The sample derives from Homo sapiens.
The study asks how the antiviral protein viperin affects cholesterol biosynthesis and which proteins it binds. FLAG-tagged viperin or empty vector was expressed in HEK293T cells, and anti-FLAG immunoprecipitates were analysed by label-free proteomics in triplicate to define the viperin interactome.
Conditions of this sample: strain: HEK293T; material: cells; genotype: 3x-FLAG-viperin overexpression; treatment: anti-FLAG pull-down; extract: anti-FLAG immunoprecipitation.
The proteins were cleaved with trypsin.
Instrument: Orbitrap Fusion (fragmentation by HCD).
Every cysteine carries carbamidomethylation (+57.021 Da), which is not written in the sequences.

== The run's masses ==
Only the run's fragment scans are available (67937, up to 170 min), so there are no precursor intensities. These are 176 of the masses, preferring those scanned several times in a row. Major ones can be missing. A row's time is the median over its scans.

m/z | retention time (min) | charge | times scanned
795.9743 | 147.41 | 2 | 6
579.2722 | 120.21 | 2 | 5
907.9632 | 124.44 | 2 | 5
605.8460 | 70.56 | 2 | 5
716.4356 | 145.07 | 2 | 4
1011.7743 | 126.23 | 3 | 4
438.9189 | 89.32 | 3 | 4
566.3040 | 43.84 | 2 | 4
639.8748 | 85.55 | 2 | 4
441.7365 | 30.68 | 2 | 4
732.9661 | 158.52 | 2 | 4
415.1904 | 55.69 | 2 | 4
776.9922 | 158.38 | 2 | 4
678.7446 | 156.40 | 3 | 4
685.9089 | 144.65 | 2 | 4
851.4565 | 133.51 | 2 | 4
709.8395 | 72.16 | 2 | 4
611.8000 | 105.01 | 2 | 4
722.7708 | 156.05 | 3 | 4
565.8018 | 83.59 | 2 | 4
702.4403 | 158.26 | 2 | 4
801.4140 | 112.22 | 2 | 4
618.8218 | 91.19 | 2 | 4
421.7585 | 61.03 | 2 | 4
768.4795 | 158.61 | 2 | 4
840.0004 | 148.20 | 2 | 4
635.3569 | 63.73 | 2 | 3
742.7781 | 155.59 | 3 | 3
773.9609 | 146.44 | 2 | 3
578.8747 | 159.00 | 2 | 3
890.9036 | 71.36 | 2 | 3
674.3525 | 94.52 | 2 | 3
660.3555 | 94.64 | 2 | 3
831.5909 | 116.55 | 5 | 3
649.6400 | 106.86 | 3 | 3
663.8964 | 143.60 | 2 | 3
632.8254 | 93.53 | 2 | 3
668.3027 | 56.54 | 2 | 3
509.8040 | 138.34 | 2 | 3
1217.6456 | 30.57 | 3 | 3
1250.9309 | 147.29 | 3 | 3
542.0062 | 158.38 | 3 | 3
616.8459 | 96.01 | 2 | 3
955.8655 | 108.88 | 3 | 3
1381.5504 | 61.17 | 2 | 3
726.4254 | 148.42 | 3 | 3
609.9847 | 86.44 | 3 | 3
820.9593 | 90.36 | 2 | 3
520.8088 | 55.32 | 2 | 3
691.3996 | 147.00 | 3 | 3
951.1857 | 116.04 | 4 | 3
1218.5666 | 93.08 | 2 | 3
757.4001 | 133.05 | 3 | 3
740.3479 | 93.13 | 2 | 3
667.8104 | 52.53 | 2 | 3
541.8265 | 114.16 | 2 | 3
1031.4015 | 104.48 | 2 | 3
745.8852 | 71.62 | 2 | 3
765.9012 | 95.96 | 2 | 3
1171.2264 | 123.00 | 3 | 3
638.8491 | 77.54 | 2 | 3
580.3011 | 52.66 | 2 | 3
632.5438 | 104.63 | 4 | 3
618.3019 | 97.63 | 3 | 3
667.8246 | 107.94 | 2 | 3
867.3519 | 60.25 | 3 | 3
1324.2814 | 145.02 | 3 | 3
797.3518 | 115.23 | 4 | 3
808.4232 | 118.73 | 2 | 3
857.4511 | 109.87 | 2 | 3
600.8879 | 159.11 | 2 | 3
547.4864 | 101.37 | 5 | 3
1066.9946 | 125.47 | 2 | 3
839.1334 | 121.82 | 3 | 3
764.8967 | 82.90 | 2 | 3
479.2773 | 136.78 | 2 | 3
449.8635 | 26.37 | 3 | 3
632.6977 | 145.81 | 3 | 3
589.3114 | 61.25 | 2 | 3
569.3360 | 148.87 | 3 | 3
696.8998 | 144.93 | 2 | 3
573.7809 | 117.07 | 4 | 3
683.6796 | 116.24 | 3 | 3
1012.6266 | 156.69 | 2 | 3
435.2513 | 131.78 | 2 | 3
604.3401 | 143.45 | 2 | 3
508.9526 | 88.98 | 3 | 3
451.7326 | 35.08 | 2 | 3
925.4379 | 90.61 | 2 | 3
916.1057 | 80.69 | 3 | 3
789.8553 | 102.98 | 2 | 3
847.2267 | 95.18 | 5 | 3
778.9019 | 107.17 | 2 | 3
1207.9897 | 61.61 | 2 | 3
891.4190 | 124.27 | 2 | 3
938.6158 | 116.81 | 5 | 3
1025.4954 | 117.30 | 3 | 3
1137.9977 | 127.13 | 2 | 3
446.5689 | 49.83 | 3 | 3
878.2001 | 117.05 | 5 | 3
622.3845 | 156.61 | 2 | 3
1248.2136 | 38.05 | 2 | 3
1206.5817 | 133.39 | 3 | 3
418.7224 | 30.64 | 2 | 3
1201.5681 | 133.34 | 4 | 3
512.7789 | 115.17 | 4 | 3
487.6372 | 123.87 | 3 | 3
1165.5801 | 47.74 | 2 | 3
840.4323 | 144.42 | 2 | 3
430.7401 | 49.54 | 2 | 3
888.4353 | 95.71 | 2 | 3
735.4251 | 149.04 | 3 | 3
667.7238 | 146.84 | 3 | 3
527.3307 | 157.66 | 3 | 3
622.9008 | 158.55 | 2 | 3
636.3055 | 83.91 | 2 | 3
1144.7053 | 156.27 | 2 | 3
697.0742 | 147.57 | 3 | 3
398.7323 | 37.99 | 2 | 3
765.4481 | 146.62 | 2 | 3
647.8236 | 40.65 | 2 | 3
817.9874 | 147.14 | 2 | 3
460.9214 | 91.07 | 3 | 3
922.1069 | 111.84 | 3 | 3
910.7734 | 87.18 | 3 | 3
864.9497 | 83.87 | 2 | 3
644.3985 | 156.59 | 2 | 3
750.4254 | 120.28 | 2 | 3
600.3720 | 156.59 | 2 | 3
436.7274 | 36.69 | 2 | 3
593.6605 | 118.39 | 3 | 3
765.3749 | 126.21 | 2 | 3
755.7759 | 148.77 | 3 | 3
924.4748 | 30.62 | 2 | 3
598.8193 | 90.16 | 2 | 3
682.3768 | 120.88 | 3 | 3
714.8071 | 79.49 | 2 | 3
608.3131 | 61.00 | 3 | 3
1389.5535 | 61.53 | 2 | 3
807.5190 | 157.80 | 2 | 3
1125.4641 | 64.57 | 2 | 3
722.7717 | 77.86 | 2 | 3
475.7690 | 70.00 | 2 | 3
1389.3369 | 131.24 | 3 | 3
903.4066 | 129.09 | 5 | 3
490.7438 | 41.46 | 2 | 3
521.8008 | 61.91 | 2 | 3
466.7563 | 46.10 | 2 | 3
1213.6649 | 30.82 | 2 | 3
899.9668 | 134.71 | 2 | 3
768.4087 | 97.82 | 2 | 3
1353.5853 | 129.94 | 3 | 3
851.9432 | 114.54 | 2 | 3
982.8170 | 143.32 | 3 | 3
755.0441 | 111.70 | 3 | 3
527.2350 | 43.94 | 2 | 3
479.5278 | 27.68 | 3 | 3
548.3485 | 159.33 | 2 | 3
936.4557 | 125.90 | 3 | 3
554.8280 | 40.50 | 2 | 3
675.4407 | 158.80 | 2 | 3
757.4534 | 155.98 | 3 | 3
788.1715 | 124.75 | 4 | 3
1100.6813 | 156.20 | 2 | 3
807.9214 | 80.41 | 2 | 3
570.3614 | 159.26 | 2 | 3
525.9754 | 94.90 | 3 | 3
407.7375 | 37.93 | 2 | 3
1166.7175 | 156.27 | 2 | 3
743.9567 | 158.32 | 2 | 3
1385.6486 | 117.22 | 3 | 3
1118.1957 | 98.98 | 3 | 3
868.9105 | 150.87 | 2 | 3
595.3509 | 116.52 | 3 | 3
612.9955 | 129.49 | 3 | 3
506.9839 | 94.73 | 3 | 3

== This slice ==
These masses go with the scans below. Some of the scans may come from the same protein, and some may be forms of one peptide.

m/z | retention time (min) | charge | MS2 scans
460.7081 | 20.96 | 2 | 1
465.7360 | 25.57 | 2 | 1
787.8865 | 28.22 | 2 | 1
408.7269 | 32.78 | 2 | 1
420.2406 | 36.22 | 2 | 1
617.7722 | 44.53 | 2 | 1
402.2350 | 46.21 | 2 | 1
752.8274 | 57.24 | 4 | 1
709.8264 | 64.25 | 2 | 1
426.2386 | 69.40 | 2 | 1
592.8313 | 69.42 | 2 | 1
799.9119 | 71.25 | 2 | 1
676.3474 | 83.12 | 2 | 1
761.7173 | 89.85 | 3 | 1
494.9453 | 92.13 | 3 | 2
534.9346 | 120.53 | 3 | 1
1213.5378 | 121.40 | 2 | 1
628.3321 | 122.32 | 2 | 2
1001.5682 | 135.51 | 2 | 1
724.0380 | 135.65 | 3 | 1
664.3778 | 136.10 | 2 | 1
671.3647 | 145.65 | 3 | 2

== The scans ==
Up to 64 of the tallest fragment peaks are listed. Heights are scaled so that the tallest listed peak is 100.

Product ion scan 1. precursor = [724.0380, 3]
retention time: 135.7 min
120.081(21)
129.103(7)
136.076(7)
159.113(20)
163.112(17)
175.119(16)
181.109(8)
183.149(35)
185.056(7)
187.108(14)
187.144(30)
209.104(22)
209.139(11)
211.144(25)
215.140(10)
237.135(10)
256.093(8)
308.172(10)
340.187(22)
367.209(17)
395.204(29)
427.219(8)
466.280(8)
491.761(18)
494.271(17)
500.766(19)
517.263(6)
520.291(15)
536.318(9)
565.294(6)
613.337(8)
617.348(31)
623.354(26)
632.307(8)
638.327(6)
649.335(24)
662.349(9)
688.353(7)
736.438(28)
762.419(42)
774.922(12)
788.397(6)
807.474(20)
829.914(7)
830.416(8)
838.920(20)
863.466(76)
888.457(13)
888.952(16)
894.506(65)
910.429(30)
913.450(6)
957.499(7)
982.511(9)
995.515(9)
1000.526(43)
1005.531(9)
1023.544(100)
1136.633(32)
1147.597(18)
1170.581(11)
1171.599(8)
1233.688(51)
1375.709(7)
Shortlist:
1. SVAHVTEADLFHTIETLMR, probability 99%
Fragment matches: immonium F = 120.08; a2 = 159.11; y1 = 175.12; int(AH-CO) = 181.11; b2 = 187.11; int(TI-CO) = 187.14; int(AH) = 209.10; int(HV-CO) = 209.14; int(TI) = 215.14; int(HV) = 237.14; int(VAH) = 308.17; a4 = 367.21; b4 = 395.20; a5 = 466.28; y8-H2O++ = 491.76; b5 = 494.27; y8++ = 500.77; y4 = 520.29; y9-H2O++ = 565.29; y5-NH3 = 632.31; y16+++ = 638.33; y5 = 649.34; y11++ = 688.35; y6 = 762.42; y13++ = 788.40; y14-H2O++ = 829.91; y14-H2O++ iso1 = 830.42; y14++ = 838.92; y7 = 863.47; y15++ = 888.46; y15++ iso1 = 888.95; b9 = 910.43; y8-H2O = 982.51; y8 = 1000.53; y9 = 1147.60; b11 = 1170.58; y11 = 1375.71

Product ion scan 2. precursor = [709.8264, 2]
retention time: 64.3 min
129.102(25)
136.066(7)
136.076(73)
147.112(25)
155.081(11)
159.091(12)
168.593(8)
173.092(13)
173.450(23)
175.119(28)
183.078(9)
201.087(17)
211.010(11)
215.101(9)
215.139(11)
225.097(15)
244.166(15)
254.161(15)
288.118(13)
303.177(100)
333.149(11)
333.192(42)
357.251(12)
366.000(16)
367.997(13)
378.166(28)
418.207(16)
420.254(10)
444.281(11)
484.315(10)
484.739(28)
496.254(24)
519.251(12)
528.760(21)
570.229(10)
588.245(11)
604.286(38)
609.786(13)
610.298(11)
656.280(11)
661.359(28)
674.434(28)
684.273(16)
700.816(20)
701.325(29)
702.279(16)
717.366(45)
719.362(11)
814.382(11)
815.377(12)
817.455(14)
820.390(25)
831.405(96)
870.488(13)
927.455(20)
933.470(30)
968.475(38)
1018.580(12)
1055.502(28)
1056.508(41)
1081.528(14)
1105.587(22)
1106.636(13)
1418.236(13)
Shortlist:
1. EAYSHNLWDGAR, probability 99%
Fragment matches: immonium Y = 136.08; immonium W = 159.09; a2 = 173.09; y1 = 175.12; b2-H2O = 183.08; b2 = 201.09; int(SH) = 225.10; y3 = 303.18; y4 = 418.21; y8++ = 484.74; y9-H2O++ = 519.25; b5-H2O = 570.23; b5 = 588.25; y5 = 604.29; y10++ = 609.79; b6-H2O = 684.27; prec-H2O++ = 700.82; prec-NH3++ = 701.33; b6 = 702.28; y6 = 717.37; y7-NH3 = 814.38; b7 = 815.38; y7 = 831.41; y8 = 968.48; y9 = 1055.50

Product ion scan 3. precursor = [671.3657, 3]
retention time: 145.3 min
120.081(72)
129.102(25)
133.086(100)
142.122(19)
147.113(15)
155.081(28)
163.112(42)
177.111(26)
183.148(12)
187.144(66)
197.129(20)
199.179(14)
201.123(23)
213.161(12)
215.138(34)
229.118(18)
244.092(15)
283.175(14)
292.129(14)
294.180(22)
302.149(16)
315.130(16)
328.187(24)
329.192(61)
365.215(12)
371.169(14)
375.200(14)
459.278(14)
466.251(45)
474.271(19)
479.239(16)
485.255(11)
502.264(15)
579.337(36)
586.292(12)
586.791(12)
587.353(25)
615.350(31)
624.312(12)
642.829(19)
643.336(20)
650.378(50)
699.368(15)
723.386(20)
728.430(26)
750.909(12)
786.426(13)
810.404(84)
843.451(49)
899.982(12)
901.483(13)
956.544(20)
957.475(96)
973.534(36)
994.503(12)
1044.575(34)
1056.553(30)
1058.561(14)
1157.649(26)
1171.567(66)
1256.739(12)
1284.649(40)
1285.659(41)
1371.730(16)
Shortlist:
1. IPGFSLLLDVFCALHGPR, probability 99%
Fragment matches: immonium F = 120.08; int(PG) = 155.08; a2 = 183.15; int(SL) = 201.12; int(LD) = 229.12; int(GFS) = 292.13; int(PGF) = 302.15; int(LDV) = 328.19; y3 = 329.19; y4 = 466.25; a5 = 474.27; y8++ = 479.24; b5 = 502.26; y5 = 579.34; y10++ = 586.29; y10++ iso1 = 586.79; a6 = 587.35; b6 = 615.35; y11++ = 642.83; y11++ iso1 = 643.34; y6 = 650.38; y12++ = 699.37; b7 = 728.43; y7 = 810.40; y16++ = 901.48; b9 = 956.54; y8 = 957.48; y9 = 1056.55; y10 = 1171.57; y11 = 1284.65; y11 iso1 = 1285.66
Likely also present: ITLDAQDVLAHLVQMAFK [z=3] - y1 = 147.11; b2 = 215.14; y2 = 294.18; y3 = 365.22; y6 = 723.39; y8 = 973.53; y10 = 1157.65

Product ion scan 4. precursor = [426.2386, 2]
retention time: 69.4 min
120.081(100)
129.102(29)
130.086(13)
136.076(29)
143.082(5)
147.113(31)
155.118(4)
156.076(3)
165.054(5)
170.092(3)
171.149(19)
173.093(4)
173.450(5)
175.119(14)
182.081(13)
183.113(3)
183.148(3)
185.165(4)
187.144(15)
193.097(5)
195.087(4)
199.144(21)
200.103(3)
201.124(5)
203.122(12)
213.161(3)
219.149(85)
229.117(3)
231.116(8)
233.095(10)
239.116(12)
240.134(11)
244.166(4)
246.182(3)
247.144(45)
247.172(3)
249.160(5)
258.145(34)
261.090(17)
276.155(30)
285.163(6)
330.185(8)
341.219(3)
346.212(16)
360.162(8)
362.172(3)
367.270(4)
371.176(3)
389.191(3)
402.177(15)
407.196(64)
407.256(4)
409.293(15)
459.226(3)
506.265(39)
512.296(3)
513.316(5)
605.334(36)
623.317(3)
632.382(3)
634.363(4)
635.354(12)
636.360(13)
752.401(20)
Shortlist:
1. VFVVMEK, probability 99%
Fragment matches: immonium F = 120.08; y1-H2O = 129.10; y1-NH3 = 130.09; y1 = 147.11; int(VV-CO) = 171.15; int(VV) = 199.14; int(VM-CO) = 203.12; a2 = 219.15; int(VM) = 231.12; int(ME-CO) = 233.10; b2 = 247.14; y2-H2O = 258.15; int(ME) = 261.09; y2 = 276.16; int(VVM) = 330.19; b3 = 346.21; int(VME) = 360.16; y3 = 407.20; int(VVME) = 459.23; y4 = 506.27; y5 = 605.33; y6 = 752.40

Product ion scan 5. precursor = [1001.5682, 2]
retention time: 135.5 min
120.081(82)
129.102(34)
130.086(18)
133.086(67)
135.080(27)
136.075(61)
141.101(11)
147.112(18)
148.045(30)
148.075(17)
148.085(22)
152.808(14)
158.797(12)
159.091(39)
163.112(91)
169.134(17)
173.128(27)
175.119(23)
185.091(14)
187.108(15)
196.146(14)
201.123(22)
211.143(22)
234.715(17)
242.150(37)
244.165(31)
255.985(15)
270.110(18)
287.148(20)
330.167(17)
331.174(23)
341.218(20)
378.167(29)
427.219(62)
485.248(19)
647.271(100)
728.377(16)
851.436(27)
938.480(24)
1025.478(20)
Shortlist: unidentified

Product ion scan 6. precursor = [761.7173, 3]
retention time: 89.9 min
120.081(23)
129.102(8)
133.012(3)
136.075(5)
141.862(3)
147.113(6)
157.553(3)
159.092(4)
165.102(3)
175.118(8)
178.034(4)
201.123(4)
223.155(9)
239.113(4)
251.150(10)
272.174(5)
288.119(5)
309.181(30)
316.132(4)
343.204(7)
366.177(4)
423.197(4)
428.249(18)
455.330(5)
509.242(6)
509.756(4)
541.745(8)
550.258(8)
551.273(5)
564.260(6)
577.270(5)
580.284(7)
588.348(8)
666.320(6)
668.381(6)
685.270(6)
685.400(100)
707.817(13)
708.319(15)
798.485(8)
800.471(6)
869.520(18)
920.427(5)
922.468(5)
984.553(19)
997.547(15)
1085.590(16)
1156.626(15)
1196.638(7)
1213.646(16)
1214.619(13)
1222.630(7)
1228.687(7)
Shortlist:
1. HLDGKDENFAATDAIPSNVLR, probability 99%
Fragment matches: immonium F = 120.08; y1 = 175.12; a2 = 223.16; b2 = 251.15; int(ATD) = 288.12; y6++ = 343.20; b3 = 366.18; b4 = 423.20; b10++ = 564.26; y5 = 588.35; b6 = 666.32; y6-NH3 = 668.38; y6 = 685.40; b13++ = 707.82; b13++ iso1 = 708.32; y7 = 798.49; y8 = 869.52; y17-NH3++ = 922.47; y9 = 984.55; y10 = 1085.59; y11 = 1156.63

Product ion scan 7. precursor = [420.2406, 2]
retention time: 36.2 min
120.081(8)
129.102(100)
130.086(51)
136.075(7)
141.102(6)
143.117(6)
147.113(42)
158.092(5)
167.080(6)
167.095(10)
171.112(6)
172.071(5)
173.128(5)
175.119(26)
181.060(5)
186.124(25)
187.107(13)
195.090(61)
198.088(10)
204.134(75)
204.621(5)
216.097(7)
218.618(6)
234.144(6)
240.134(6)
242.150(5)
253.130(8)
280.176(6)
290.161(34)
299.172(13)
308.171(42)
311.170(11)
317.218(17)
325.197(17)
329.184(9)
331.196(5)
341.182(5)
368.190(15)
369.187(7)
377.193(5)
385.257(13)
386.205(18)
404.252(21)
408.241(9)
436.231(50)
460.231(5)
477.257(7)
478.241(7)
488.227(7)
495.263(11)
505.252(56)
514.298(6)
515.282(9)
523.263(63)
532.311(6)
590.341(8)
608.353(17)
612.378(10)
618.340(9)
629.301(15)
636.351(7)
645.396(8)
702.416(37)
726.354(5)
Shortlist:
1. HGLQSLGK, probability 99%
Fragment matches: y1-H2O = 129.10; y1-NH3 = 130.09; int(GL-CO) = 143.12; y1 = 147.11; a2 = 167.10; int(GL) = 171.11; y2-H2O = 186.12; y2-NH3 = 187.11; b2 = 195.09; int(QS-H2O) = 198.09; y2 = 204.13; int(QS) = 216.10; b4++ = 218.62; int(LQ) = 242.15; b5-H2O++ = 253.13; a3 = 280.18; b3-H2O = 290.16; int(GLQ) = 299.17; b3 = 308.17; int(LQS-H2O) = 311.17; y3 = 317.22; int(LQS) = 329.18; int(GLQS) = 386.21; y4 = 404.25; b4 = 436.23; b5-H2O = 505.25; y5-H2O = 514.30; y5-NH3 = 515.28; b5 = 523.26; y5 = 532.31; a6 = 608.35; b6-H2O = 618.34; b6 = 636.35; y6 = 645.40; y7 = 702.42

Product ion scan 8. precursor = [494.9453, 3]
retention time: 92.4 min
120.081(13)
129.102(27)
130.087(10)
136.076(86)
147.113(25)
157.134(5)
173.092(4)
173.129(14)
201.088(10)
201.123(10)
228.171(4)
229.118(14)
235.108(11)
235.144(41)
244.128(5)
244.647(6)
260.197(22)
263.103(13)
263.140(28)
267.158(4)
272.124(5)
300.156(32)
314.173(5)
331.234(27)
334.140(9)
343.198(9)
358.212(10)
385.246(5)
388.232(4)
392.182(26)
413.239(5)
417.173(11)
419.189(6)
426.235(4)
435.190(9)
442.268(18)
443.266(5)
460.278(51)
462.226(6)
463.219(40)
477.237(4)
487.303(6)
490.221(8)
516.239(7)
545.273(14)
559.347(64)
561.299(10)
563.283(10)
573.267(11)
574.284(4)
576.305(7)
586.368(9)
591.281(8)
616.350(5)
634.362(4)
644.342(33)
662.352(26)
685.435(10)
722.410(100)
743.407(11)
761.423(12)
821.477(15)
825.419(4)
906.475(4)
Shortlist:
1. VKDFATVYVEAIK, probability 99%
Fragment matches: immonium F = 120.08; y1-H2O = 129.10; y1-NH3 = 130.09; immonium Y = 136.08; y1 = 147.11; int(AT) = 173.09; int(TV-CO) = 173.13; int(EA) = 201.09; int(TV) = 201.12; b2 = 228.17; int(VE) = 229.12; int(DF-CO) = 235.11; int(VY-CO) = 235.14; int(KD) = 244.13; y2 = 260.20; int(DF) = 263.10; int(VY) = 263.14; int(VEA) = 300.16; int(EAI) = 314.17; y3 = 331.23; int(DFA) = 334.14; b3 = 343.20; int(YVE) = 392.18; int(VEAI) = 413.24; int(DFAT) = 435.19; y4-H2O = 442.27; y4 = 460.28; int(YVEA) = 463.22; y5 = 559.35; b5 = 561.30; b6-H2O = 644.34; b6 = 662.35; y6 = 722.41; b7-H2O = 743.41; b7 = 761.42; y7 = 821.48; b8-H2O = 906.48

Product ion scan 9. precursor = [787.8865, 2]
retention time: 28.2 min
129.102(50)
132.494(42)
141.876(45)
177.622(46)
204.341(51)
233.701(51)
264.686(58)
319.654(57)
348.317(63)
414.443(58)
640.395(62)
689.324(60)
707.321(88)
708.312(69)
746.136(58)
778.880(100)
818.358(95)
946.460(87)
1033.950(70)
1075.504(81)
Shortlist:
1. EKELEKEQEQER, probability 85%
Fragment matches: y5 = 689.32; prec-H2O++ = 778.88; y6 = 818.36; y7 = 946.46; y8 = 1075.50

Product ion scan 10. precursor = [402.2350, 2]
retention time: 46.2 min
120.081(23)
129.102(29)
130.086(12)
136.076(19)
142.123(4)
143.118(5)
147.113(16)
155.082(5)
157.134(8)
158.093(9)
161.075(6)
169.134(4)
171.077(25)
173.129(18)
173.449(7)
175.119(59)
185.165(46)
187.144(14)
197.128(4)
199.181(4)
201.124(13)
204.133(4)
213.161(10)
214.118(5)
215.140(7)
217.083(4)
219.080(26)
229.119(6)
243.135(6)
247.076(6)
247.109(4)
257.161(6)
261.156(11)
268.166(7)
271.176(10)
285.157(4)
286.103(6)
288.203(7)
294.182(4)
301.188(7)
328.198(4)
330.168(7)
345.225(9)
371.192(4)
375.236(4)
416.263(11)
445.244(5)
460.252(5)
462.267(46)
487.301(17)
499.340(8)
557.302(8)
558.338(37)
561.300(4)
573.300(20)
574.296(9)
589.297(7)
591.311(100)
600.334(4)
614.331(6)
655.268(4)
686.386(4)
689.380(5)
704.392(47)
Shortlist:
1. VLESSIR, probability 99%
Fragment matches: y1-NH3 = 158.09; int(SI-CO) = 173.13; y1 = 175.12; a2 = 185.17; int(SI) = 201.12; b2 = 213.16; int(LE-CO) = 215.14; int(ES) = 217.08; int(LE) = 243.14; y2-NH3 = 271.18; y2 = 288.20; int(LES) = 330.17; y3 = 375.24; y4-NH3 = 445.24; y4 = 462.27; y5-H2O = 573.30; y5 = 591.31; y6-H2O = 686.39; y6 = 704.39

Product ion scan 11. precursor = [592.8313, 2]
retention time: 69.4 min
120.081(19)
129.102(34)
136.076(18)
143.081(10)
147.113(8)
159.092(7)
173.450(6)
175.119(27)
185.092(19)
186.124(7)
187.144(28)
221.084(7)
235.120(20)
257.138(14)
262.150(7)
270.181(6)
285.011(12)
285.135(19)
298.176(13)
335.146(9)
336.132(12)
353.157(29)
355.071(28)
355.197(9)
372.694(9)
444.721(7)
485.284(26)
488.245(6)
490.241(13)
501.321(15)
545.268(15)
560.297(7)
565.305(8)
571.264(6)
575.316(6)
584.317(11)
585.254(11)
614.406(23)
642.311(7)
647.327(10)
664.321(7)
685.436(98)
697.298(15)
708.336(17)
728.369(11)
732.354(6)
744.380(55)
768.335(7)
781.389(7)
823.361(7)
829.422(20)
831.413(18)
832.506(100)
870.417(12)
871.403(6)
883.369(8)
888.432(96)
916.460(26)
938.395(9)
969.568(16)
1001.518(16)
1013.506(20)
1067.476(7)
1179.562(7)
Shortlist:
1. TNHFAIVNLR, probability 99%
Fragment matches: immonium F = 120.08; y1 = 175.12; b3-H2O = 335.15; b3-NH3 = 336.13; b3 = 353.16; y8++ = 485.28; y4 = 501.32; b5 = 571.26; prec-NH3++ = 584.32; y5 = 614.41; y6 = 685.44; y7 = 832.51; y8 = 969.57

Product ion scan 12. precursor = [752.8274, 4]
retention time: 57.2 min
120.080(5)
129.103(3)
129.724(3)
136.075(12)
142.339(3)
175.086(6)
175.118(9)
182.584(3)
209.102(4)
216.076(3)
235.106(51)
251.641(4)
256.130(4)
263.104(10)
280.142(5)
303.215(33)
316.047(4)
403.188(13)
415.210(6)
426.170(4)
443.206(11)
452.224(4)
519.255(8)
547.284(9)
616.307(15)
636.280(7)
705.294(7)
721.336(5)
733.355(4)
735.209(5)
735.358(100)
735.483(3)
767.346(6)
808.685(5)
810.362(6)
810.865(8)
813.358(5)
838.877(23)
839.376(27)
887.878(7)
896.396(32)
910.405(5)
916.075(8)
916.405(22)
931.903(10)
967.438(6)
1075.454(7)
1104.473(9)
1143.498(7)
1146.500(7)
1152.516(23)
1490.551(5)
Shortlist:
1. DFYAAHPSADAANGSN[+0.9840]EDRGEVADEDKR, probability 70%
2. DFYAAHPSADAAN[+0.9840]GSNEDRGEVADEDKR, probability 10%
Localization is not certain.
Fragment matches (best match): immonium F = 120.08; immonium Y = 136.08; y1 = 175.12; a2 = 235.11; int(PSA) = 256.13; b2 = 263.10; int(AAH) = 280.14; y2 = 303.22; b3 = 426.17; int(YAAH) = 443.21; y4 = 547.28; b6 = 705.29; y6 = 733.36; y13++ = 767.35; y14++ = 810.87; y15++ = 839.38; y16-NH3++ = 887.88; y16++ = 896.40; y26+++ = 916.08; y26+++ iso1 = 916.41; y17++ = 931.90; y18++ = 967.44; b10 = 1075.45; y22-H2O++ = 1143.50; b11 = 1146.50; y22++ = 1152.52

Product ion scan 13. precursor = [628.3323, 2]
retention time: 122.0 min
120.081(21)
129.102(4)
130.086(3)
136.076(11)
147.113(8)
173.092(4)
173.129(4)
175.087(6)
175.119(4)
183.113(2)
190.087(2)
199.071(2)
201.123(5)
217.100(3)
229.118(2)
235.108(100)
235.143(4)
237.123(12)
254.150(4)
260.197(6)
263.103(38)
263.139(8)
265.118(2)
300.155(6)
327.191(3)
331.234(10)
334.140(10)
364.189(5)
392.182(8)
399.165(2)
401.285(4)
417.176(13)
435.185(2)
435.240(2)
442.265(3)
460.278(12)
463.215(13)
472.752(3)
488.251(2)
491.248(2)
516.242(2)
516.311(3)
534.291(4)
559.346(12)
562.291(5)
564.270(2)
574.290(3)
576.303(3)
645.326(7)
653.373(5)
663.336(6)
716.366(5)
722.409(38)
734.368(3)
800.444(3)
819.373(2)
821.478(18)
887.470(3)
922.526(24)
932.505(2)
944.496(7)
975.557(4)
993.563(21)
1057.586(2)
Compared with scan 8, the neutral mass is about 227.16 Da lighter. The peaks in common include that scan's y1, y2, y3, y4, y5, y6 and y7. Shifted by that mass: scan 8's b5 to 334.14 (b3 here), b6 to 435.19 (b4 here).
Shortlist:
1. DFATVYVEAIK, probability 99%
Fragment matches: immonium F = 120.08; y1-H2O = 129.10; y1-NH3 = 130.09; immonium Y = 136.08; y1 = 147.11; int(AT) = 173.09; int(TV-CO) = 173.13; int(TV-H2O) = 183.11; int(TV) = 201.12; int(VE) = 229.12; a2 = 235.11; int(VY-CO) = 235.14; y2 = 260.20; b2 = 263.10; int(VY) = 263.14; int(VEA) = 300.16; y3 = 331.23; b3 = 334.14; int(TVY) = 364.19; int(YVE) = 392.18; b4-H2O = 417.18; b4 = 435.19; y4-H2O = 442.27; y4 = 460.28; int(VYVE) = 491.25; b5-H2O = 516.24; y5 = 559.35; y6 = 722.41; y7 = 821.48; y8 = 922.53; y9-H2O = 975.56; y9 = 993.56

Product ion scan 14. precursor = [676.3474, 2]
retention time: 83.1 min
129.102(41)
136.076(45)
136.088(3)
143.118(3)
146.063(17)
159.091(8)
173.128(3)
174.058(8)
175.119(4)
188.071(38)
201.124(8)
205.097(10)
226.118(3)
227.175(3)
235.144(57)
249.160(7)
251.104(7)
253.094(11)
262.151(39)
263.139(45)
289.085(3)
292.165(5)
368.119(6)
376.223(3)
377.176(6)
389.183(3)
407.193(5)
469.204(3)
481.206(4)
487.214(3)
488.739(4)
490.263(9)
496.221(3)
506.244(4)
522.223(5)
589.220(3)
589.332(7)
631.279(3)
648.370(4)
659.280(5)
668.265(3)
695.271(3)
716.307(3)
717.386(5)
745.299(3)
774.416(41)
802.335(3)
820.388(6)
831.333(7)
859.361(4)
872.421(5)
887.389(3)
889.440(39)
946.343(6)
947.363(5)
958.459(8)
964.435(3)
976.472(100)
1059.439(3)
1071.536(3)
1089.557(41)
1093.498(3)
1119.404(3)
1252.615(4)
Shortlist:
1. VYISN[+0.9840]GQVLDSR, probability 99%
Fragment matches: immonium Y = 136.08; int(IS-CO) = 173.13; y1 = 175.12; int(IS) = 201.12; a2 = 235.14; y2 = 262.15; b2 = 263.14; b3 = 376.22; y3 = 377.18; y9++ = 488.74; y4 = 490.26; y5 = 589.33; y6 = 717.39; y7 = 774.42; y8-NH3 = 872.42; y8 = 889.44; y9-H2O = 958.46; y9 = 976.47; y10-H2O = 1071.54; y10 = 1089.56; y11 = 1252.62

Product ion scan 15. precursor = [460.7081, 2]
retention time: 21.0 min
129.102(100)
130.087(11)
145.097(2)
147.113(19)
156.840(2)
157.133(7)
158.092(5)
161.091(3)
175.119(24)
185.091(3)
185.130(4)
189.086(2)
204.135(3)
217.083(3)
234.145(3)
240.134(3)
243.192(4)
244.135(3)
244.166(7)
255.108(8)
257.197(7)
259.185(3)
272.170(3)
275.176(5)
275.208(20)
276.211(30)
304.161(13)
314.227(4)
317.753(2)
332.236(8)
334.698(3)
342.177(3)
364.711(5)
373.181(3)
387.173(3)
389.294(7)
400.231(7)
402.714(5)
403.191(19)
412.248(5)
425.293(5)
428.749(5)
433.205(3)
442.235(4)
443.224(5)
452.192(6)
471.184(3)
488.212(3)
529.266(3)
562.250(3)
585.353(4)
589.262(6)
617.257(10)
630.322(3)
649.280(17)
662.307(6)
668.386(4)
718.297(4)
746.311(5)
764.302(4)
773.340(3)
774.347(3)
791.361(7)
Shortlist:
1. DRSEEER, probability 99%
Fragment matches: y1-NH3 = 158.09; y1 = 175.12; b2-NH3 = 255.11; y2 = 304.16; int(RSE) = 373.18; y6++ = 403.19; y3 = 433.21; prec-NH3++ = 452.19; b4-NH3 = 471.18; b4 = 488.21; y4 = 562.25; a5 = 589.26; b5 = 617.26; y5 = 649.28

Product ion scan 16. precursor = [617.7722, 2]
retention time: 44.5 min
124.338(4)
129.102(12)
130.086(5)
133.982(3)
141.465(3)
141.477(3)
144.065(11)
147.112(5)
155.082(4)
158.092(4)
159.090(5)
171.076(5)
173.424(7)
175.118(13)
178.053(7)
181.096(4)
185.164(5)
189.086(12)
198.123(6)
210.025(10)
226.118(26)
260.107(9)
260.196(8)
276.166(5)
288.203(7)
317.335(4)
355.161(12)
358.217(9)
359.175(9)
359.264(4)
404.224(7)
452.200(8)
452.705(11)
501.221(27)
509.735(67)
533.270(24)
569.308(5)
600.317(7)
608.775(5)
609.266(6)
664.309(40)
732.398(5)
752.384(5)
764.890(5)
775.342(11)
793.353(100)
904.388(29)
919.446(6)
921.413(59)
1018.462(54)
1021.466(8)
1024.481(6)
Shortlist:
1. DTPQEMEQTR, probability 99%
Fragment matches: y1-NH3 = 158.09; y1 = 175.12; a2 = 189.09; int(PQ-CO) = 198.12; int(PQ) = 226.12; y2 = 276.17; int(PQE) = 355.16; y3 = 404.22; y7-H2O++ = 452.20; y8-NH3++ = 501.22; y8++ = 509.74; y4 = 533.27; prec-H2O++ = 608.78; prec-NH3++ = 609.27; y5 = 664.31; y6-H2O = 775.34; y6 = 793.35; y7-NH3 = 904.39; y7 = 921.41; y8 = 1018.46

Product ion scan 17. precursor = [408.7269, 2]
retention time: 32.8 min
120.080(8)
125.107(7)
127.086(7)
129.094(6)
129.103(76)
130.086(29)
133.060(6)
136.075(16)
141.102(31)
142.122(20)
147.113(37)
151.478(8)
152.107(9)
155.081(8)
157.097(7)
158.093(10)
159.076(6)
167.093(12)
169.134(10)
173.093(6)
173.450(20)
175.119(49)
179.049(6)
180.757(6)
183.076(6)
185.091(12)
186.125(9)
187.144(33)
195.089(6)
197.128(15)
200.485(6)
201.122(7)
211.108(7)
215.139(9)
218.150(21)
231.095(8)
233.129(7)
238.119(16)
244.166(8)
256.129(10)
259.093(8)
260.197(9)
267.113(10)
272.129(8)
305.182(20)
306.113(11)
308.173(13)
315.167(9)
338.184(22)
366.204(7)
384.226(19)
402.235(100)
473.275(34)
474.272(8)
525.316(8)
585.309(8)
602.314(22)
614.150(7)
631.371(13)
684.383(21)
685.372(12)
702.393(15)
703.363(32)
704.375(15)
Shortlist:
1. LTEAPSAK, probability 99%
Fragment matches: y1-H2O = 129.10; y1-NH3 = 130.09; y1 = 147.11; a2 = 187.14; b2-H2O = 197.13; y2-NH3 = 201.12; b2 = 215.14; y2 = 218.15; int(APS-H2O) = 238.12; int(APS) = 256.13; y3 = 305.18; y4-H2O = 384.23; y4 = 402.24; y5 = 473.28; y6 = 602.31; y7 = 703.36

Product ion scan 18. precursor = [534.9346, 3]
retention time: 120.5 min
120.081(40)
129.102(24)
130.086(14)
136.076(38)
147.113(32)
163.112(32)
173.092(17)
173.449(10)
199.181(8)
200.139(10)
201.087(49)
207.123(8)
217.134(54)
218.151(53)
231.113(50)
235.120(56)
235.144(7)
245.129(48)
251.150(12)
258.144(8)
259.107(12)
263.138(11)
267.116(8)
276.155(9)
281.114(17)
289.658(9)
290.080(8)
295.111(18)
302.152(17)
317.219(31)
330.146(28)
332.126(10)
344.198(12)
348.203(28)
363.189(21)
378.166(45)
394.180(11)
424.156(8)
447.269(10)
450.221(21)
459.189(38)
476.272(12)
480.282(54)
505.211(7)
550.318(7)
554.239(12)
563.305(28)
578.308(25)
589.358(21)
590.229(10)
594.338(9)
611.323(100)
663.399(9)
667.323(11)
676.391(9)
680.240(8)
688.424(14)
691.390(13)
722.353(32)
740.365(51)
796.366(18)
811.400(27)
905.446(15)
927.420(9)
Shortlist:
1. LHGDMLEMILSSEK, probability 99%
Fragment matches: y1-H2O = 129.10; y1-NH3 = 130.09; y1 = 147.11; y3-H2O++ = 173.09; b2 = 251.15; y2-H2O = 258.14; y2 = 276.16; y3 = 363.19; y4 = 450.22; b5 = 554.24; y5 = 563.31; b6 = 667.32; y6 = 676.39; b7 = 796.37

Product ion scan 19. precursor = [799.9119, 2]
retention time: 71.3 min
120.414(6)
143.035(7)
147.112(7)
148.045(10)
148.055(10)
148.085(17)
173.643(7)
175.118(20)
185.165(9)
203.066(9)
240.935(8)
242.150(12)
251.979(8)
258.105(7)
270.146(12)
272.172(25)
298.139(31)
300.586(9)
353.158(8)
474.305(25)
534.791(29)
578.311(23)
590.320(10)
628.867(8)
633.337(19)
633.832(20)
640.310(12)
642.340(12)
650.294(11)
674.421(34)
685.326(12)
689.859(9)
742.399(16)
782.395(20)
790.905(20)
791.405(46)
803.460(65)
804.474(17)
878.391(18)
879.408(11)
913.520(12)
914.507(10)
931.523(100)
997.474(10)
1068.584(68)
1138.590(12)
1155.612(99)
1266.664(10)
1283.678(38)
Shortlist:
1. DSIQSHQESLSVLR, probability 99%
Fragment matches: y1 = 175.12; b2 = 203.07; int(IQ) = 242.15; b3-H2O = 298.14; int(QSH) = 353.16; y4 = 474.31; y9++ = 534.79; y10++ = 578.31; y11-H2O++ = 633.34; y11-NH3++ = 633.83; y11++ = 642.34; b6-H2O = 650.29; y6 = 674.42; y13++ = 742.40; prec-H2O++ = 790.91; prec-NH3++ = 791.41; y7 = 803.46; y8-H2O = 913.52; y8-NH3 = 914.51; y8 = 931.52; y9 = 1068.58; y10-NH3 = 1138.59; y10 = 1155.61; y11 = 1283.68

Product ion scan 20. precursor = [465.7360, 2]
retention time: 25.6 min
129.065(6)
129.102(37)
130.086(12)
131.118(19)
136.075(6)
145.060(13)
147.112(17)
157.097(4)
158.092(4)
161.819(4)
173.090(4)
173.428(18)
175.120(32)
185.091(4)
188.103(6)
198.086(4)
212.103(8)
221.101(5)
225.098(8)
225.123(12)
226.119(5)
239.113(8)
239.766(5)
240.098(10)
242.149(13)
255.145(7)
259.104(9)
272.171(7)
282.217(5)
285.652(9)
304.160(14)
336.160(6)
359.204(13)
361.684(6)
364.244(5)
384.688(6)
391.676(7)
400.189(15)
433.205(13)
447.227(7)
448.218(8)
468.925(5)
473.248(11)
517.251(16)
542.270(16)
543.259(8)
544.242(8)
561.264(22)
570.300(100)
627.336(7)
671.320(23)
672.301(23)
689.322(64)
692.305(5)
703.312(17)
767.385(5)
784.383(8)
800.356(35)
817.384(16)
Shortlist:
1. LQQQEER, probability 99%
Fragment matches: y1-NH3 = 158.09; y1 = 175.12; b2-NH3 = 225.12; b2 = 242.15; y2 = 304.16; y5-H2O++ = 336.16; y6-H2O++ = 400.19; y3 = 433.21; y4-H2O = 543.26; y4-NH3 = 544.24; y4 = 561.26; y5-H2O = 671.32; y5-NH3 = 672.30; y5 = 689.32; y6-NH3 = 800.36; y6 = 817.38

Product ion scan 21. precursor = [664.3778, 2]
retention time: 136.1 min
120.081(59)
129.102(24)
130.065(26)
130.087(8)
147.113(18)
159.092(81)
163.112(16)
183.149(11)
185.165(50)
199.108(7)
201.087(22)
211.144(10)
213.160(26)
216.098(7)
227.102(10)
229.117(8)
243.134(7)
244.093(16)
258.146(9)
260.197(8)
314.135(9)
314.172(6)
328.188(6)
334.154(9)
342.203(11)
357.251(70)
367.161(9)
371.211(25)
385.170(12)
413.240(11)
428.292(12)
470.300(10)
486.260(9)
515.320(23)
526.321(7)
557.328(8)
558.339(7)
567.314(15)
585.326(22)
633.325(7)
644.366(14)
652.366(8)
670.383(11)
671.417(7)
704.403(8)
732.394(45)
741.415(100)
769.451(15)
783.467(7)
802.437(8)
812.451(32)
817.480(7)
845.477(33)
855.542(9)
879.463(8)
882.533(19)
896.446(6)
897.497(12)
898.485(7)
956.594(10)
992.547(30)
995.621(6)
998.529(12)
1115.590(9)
Shortlist:
1. VLEALKDLINEA, probability 99%
Fragment matches: a2 = 185.17; y2-H2O = 201.09; b2 = 213.16; b3 = 342.20; b4 = 413.24; b5 = 526.32; b7 = 769.45; y7 = 802.44; b8 = 882.53; y8-H2O = 897.50; y8-NH3 = 898.49; b9 = 995.62; y10 = 1115.59

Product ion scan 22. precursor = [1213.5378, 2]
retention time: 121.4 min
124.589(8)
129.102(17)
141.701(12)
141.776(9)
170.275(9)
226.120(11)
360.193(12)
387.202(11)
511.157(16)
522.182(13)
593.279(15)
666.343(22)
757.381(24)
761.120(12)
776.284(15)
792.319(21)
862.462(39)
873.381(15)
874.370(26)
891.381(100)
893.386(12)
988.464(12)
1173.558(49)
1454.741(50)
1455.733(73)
Shortlist: unidentified

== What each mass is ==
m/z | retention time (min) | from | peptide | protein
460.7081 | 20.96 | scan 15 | DRSEEER | MSN
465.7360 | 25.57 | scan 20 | LQQQEER | AKAP17A
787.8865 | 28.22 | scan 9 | EKELEKEQEQER | PRRC2C
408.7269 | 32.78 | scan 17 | LTEAPSAK | MPHOSPH8
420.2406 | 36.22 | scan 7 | HGLQSLGK | PRRC2C (or a close relative)
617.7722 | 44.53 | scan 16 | DTPQEMEQTR | CUL2
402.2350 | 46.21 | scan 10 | VLESSIR | CNOT1
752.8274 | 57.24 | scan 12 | DFYAAHPSADAANGSN[+0.9840]EDRGEVADEDKR (uncertain) | BMI1, if the peptide is right
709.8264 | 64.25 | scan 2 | EAYSHNLWDGAR | TMEM68
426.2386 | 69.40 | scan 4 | VFVVMEK | PRKD2 (or a close relative)
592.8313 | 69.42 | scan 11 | TNHFAIVNLR | FANCI
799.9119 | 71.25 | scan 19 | DSIQSHQESLSVLR | FANCI
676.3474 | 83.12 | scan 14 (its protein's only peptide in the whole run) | VYISN[+0.9840]GQVLDSR | SELENOK (rests on one peptide)
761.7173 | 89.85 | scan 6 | HLDGKDENFAATDAIPSNVLR | MPHOSPH8
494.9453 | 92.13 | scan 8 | VKDFATVYVEAIK | APOA1 of Bos taurus, a contaminant
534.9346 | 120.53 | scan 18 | LHGDMLEMILSSEK | PRKD2 (or a close relative)
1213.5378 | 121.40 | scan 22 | not assigned | -
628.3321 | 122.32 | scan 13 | DFATVYVEAIK | APOA1 of Bos taurus, a contaminant
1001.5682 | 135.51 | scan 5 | not assigned | -
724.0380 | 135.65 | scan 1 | SVAHVTEADLFHTIETLMR | CNOT1
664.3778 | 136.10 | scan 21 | VLEALKDLINEA | PCNA
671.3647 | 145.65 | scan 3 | IPGFSLLLDVFCALHGPR | TMEM68

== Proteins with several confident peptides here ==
- Scans 1 and 10: 2 peptides of CCR4-NOT transcription complex subunit 1 (CNOT1, A5YKK6). These scans cover residues 1242-1248 and 1775-1793 of its 2376 residues.
- Scans 2 and 3: 2 peptides of DGAT1/2-independent enzyme synthesizing storage lipids (TMEM68, Q96MH6). These scans cover residues 82-93 and 163-180 of its 324 residues.
- Scans 4 and 18: 2 peptides of Serine/threonine-protein kinase D2 (PRKD2, Q9BZL6). These scans cover residues 623-643 of its 878 residues. Each could also come from a close relative.
- Scans 6 and 17: 2 peptides of M-phase phosphoprotein 8 (MPHOSPH8, Q99549). These scans cover residues 551-571 and 840-847 of its 860 residues.
- Scans 7 and 9: 2 peptides of Protein PRRC2C (PRRC2C, Q9Y520). These scans cover residues 40-47 and 516-527 of its 2896 residues. 1 of the peptides could also come from a close relative.
- Scans 8 and 13: 2 peptides of Apolipoprotein A-I (APOA1, P15497, Bos taurus), a common contaminant. These scans cover residues 34-46 of its 265 residues.
- Scans 11 and 19: 2 peptides of Fanconi anemia group I protein (FANCI, Q9NVI1). These scans cover residues 820-833 and 1069-1078 of its 1328 residues.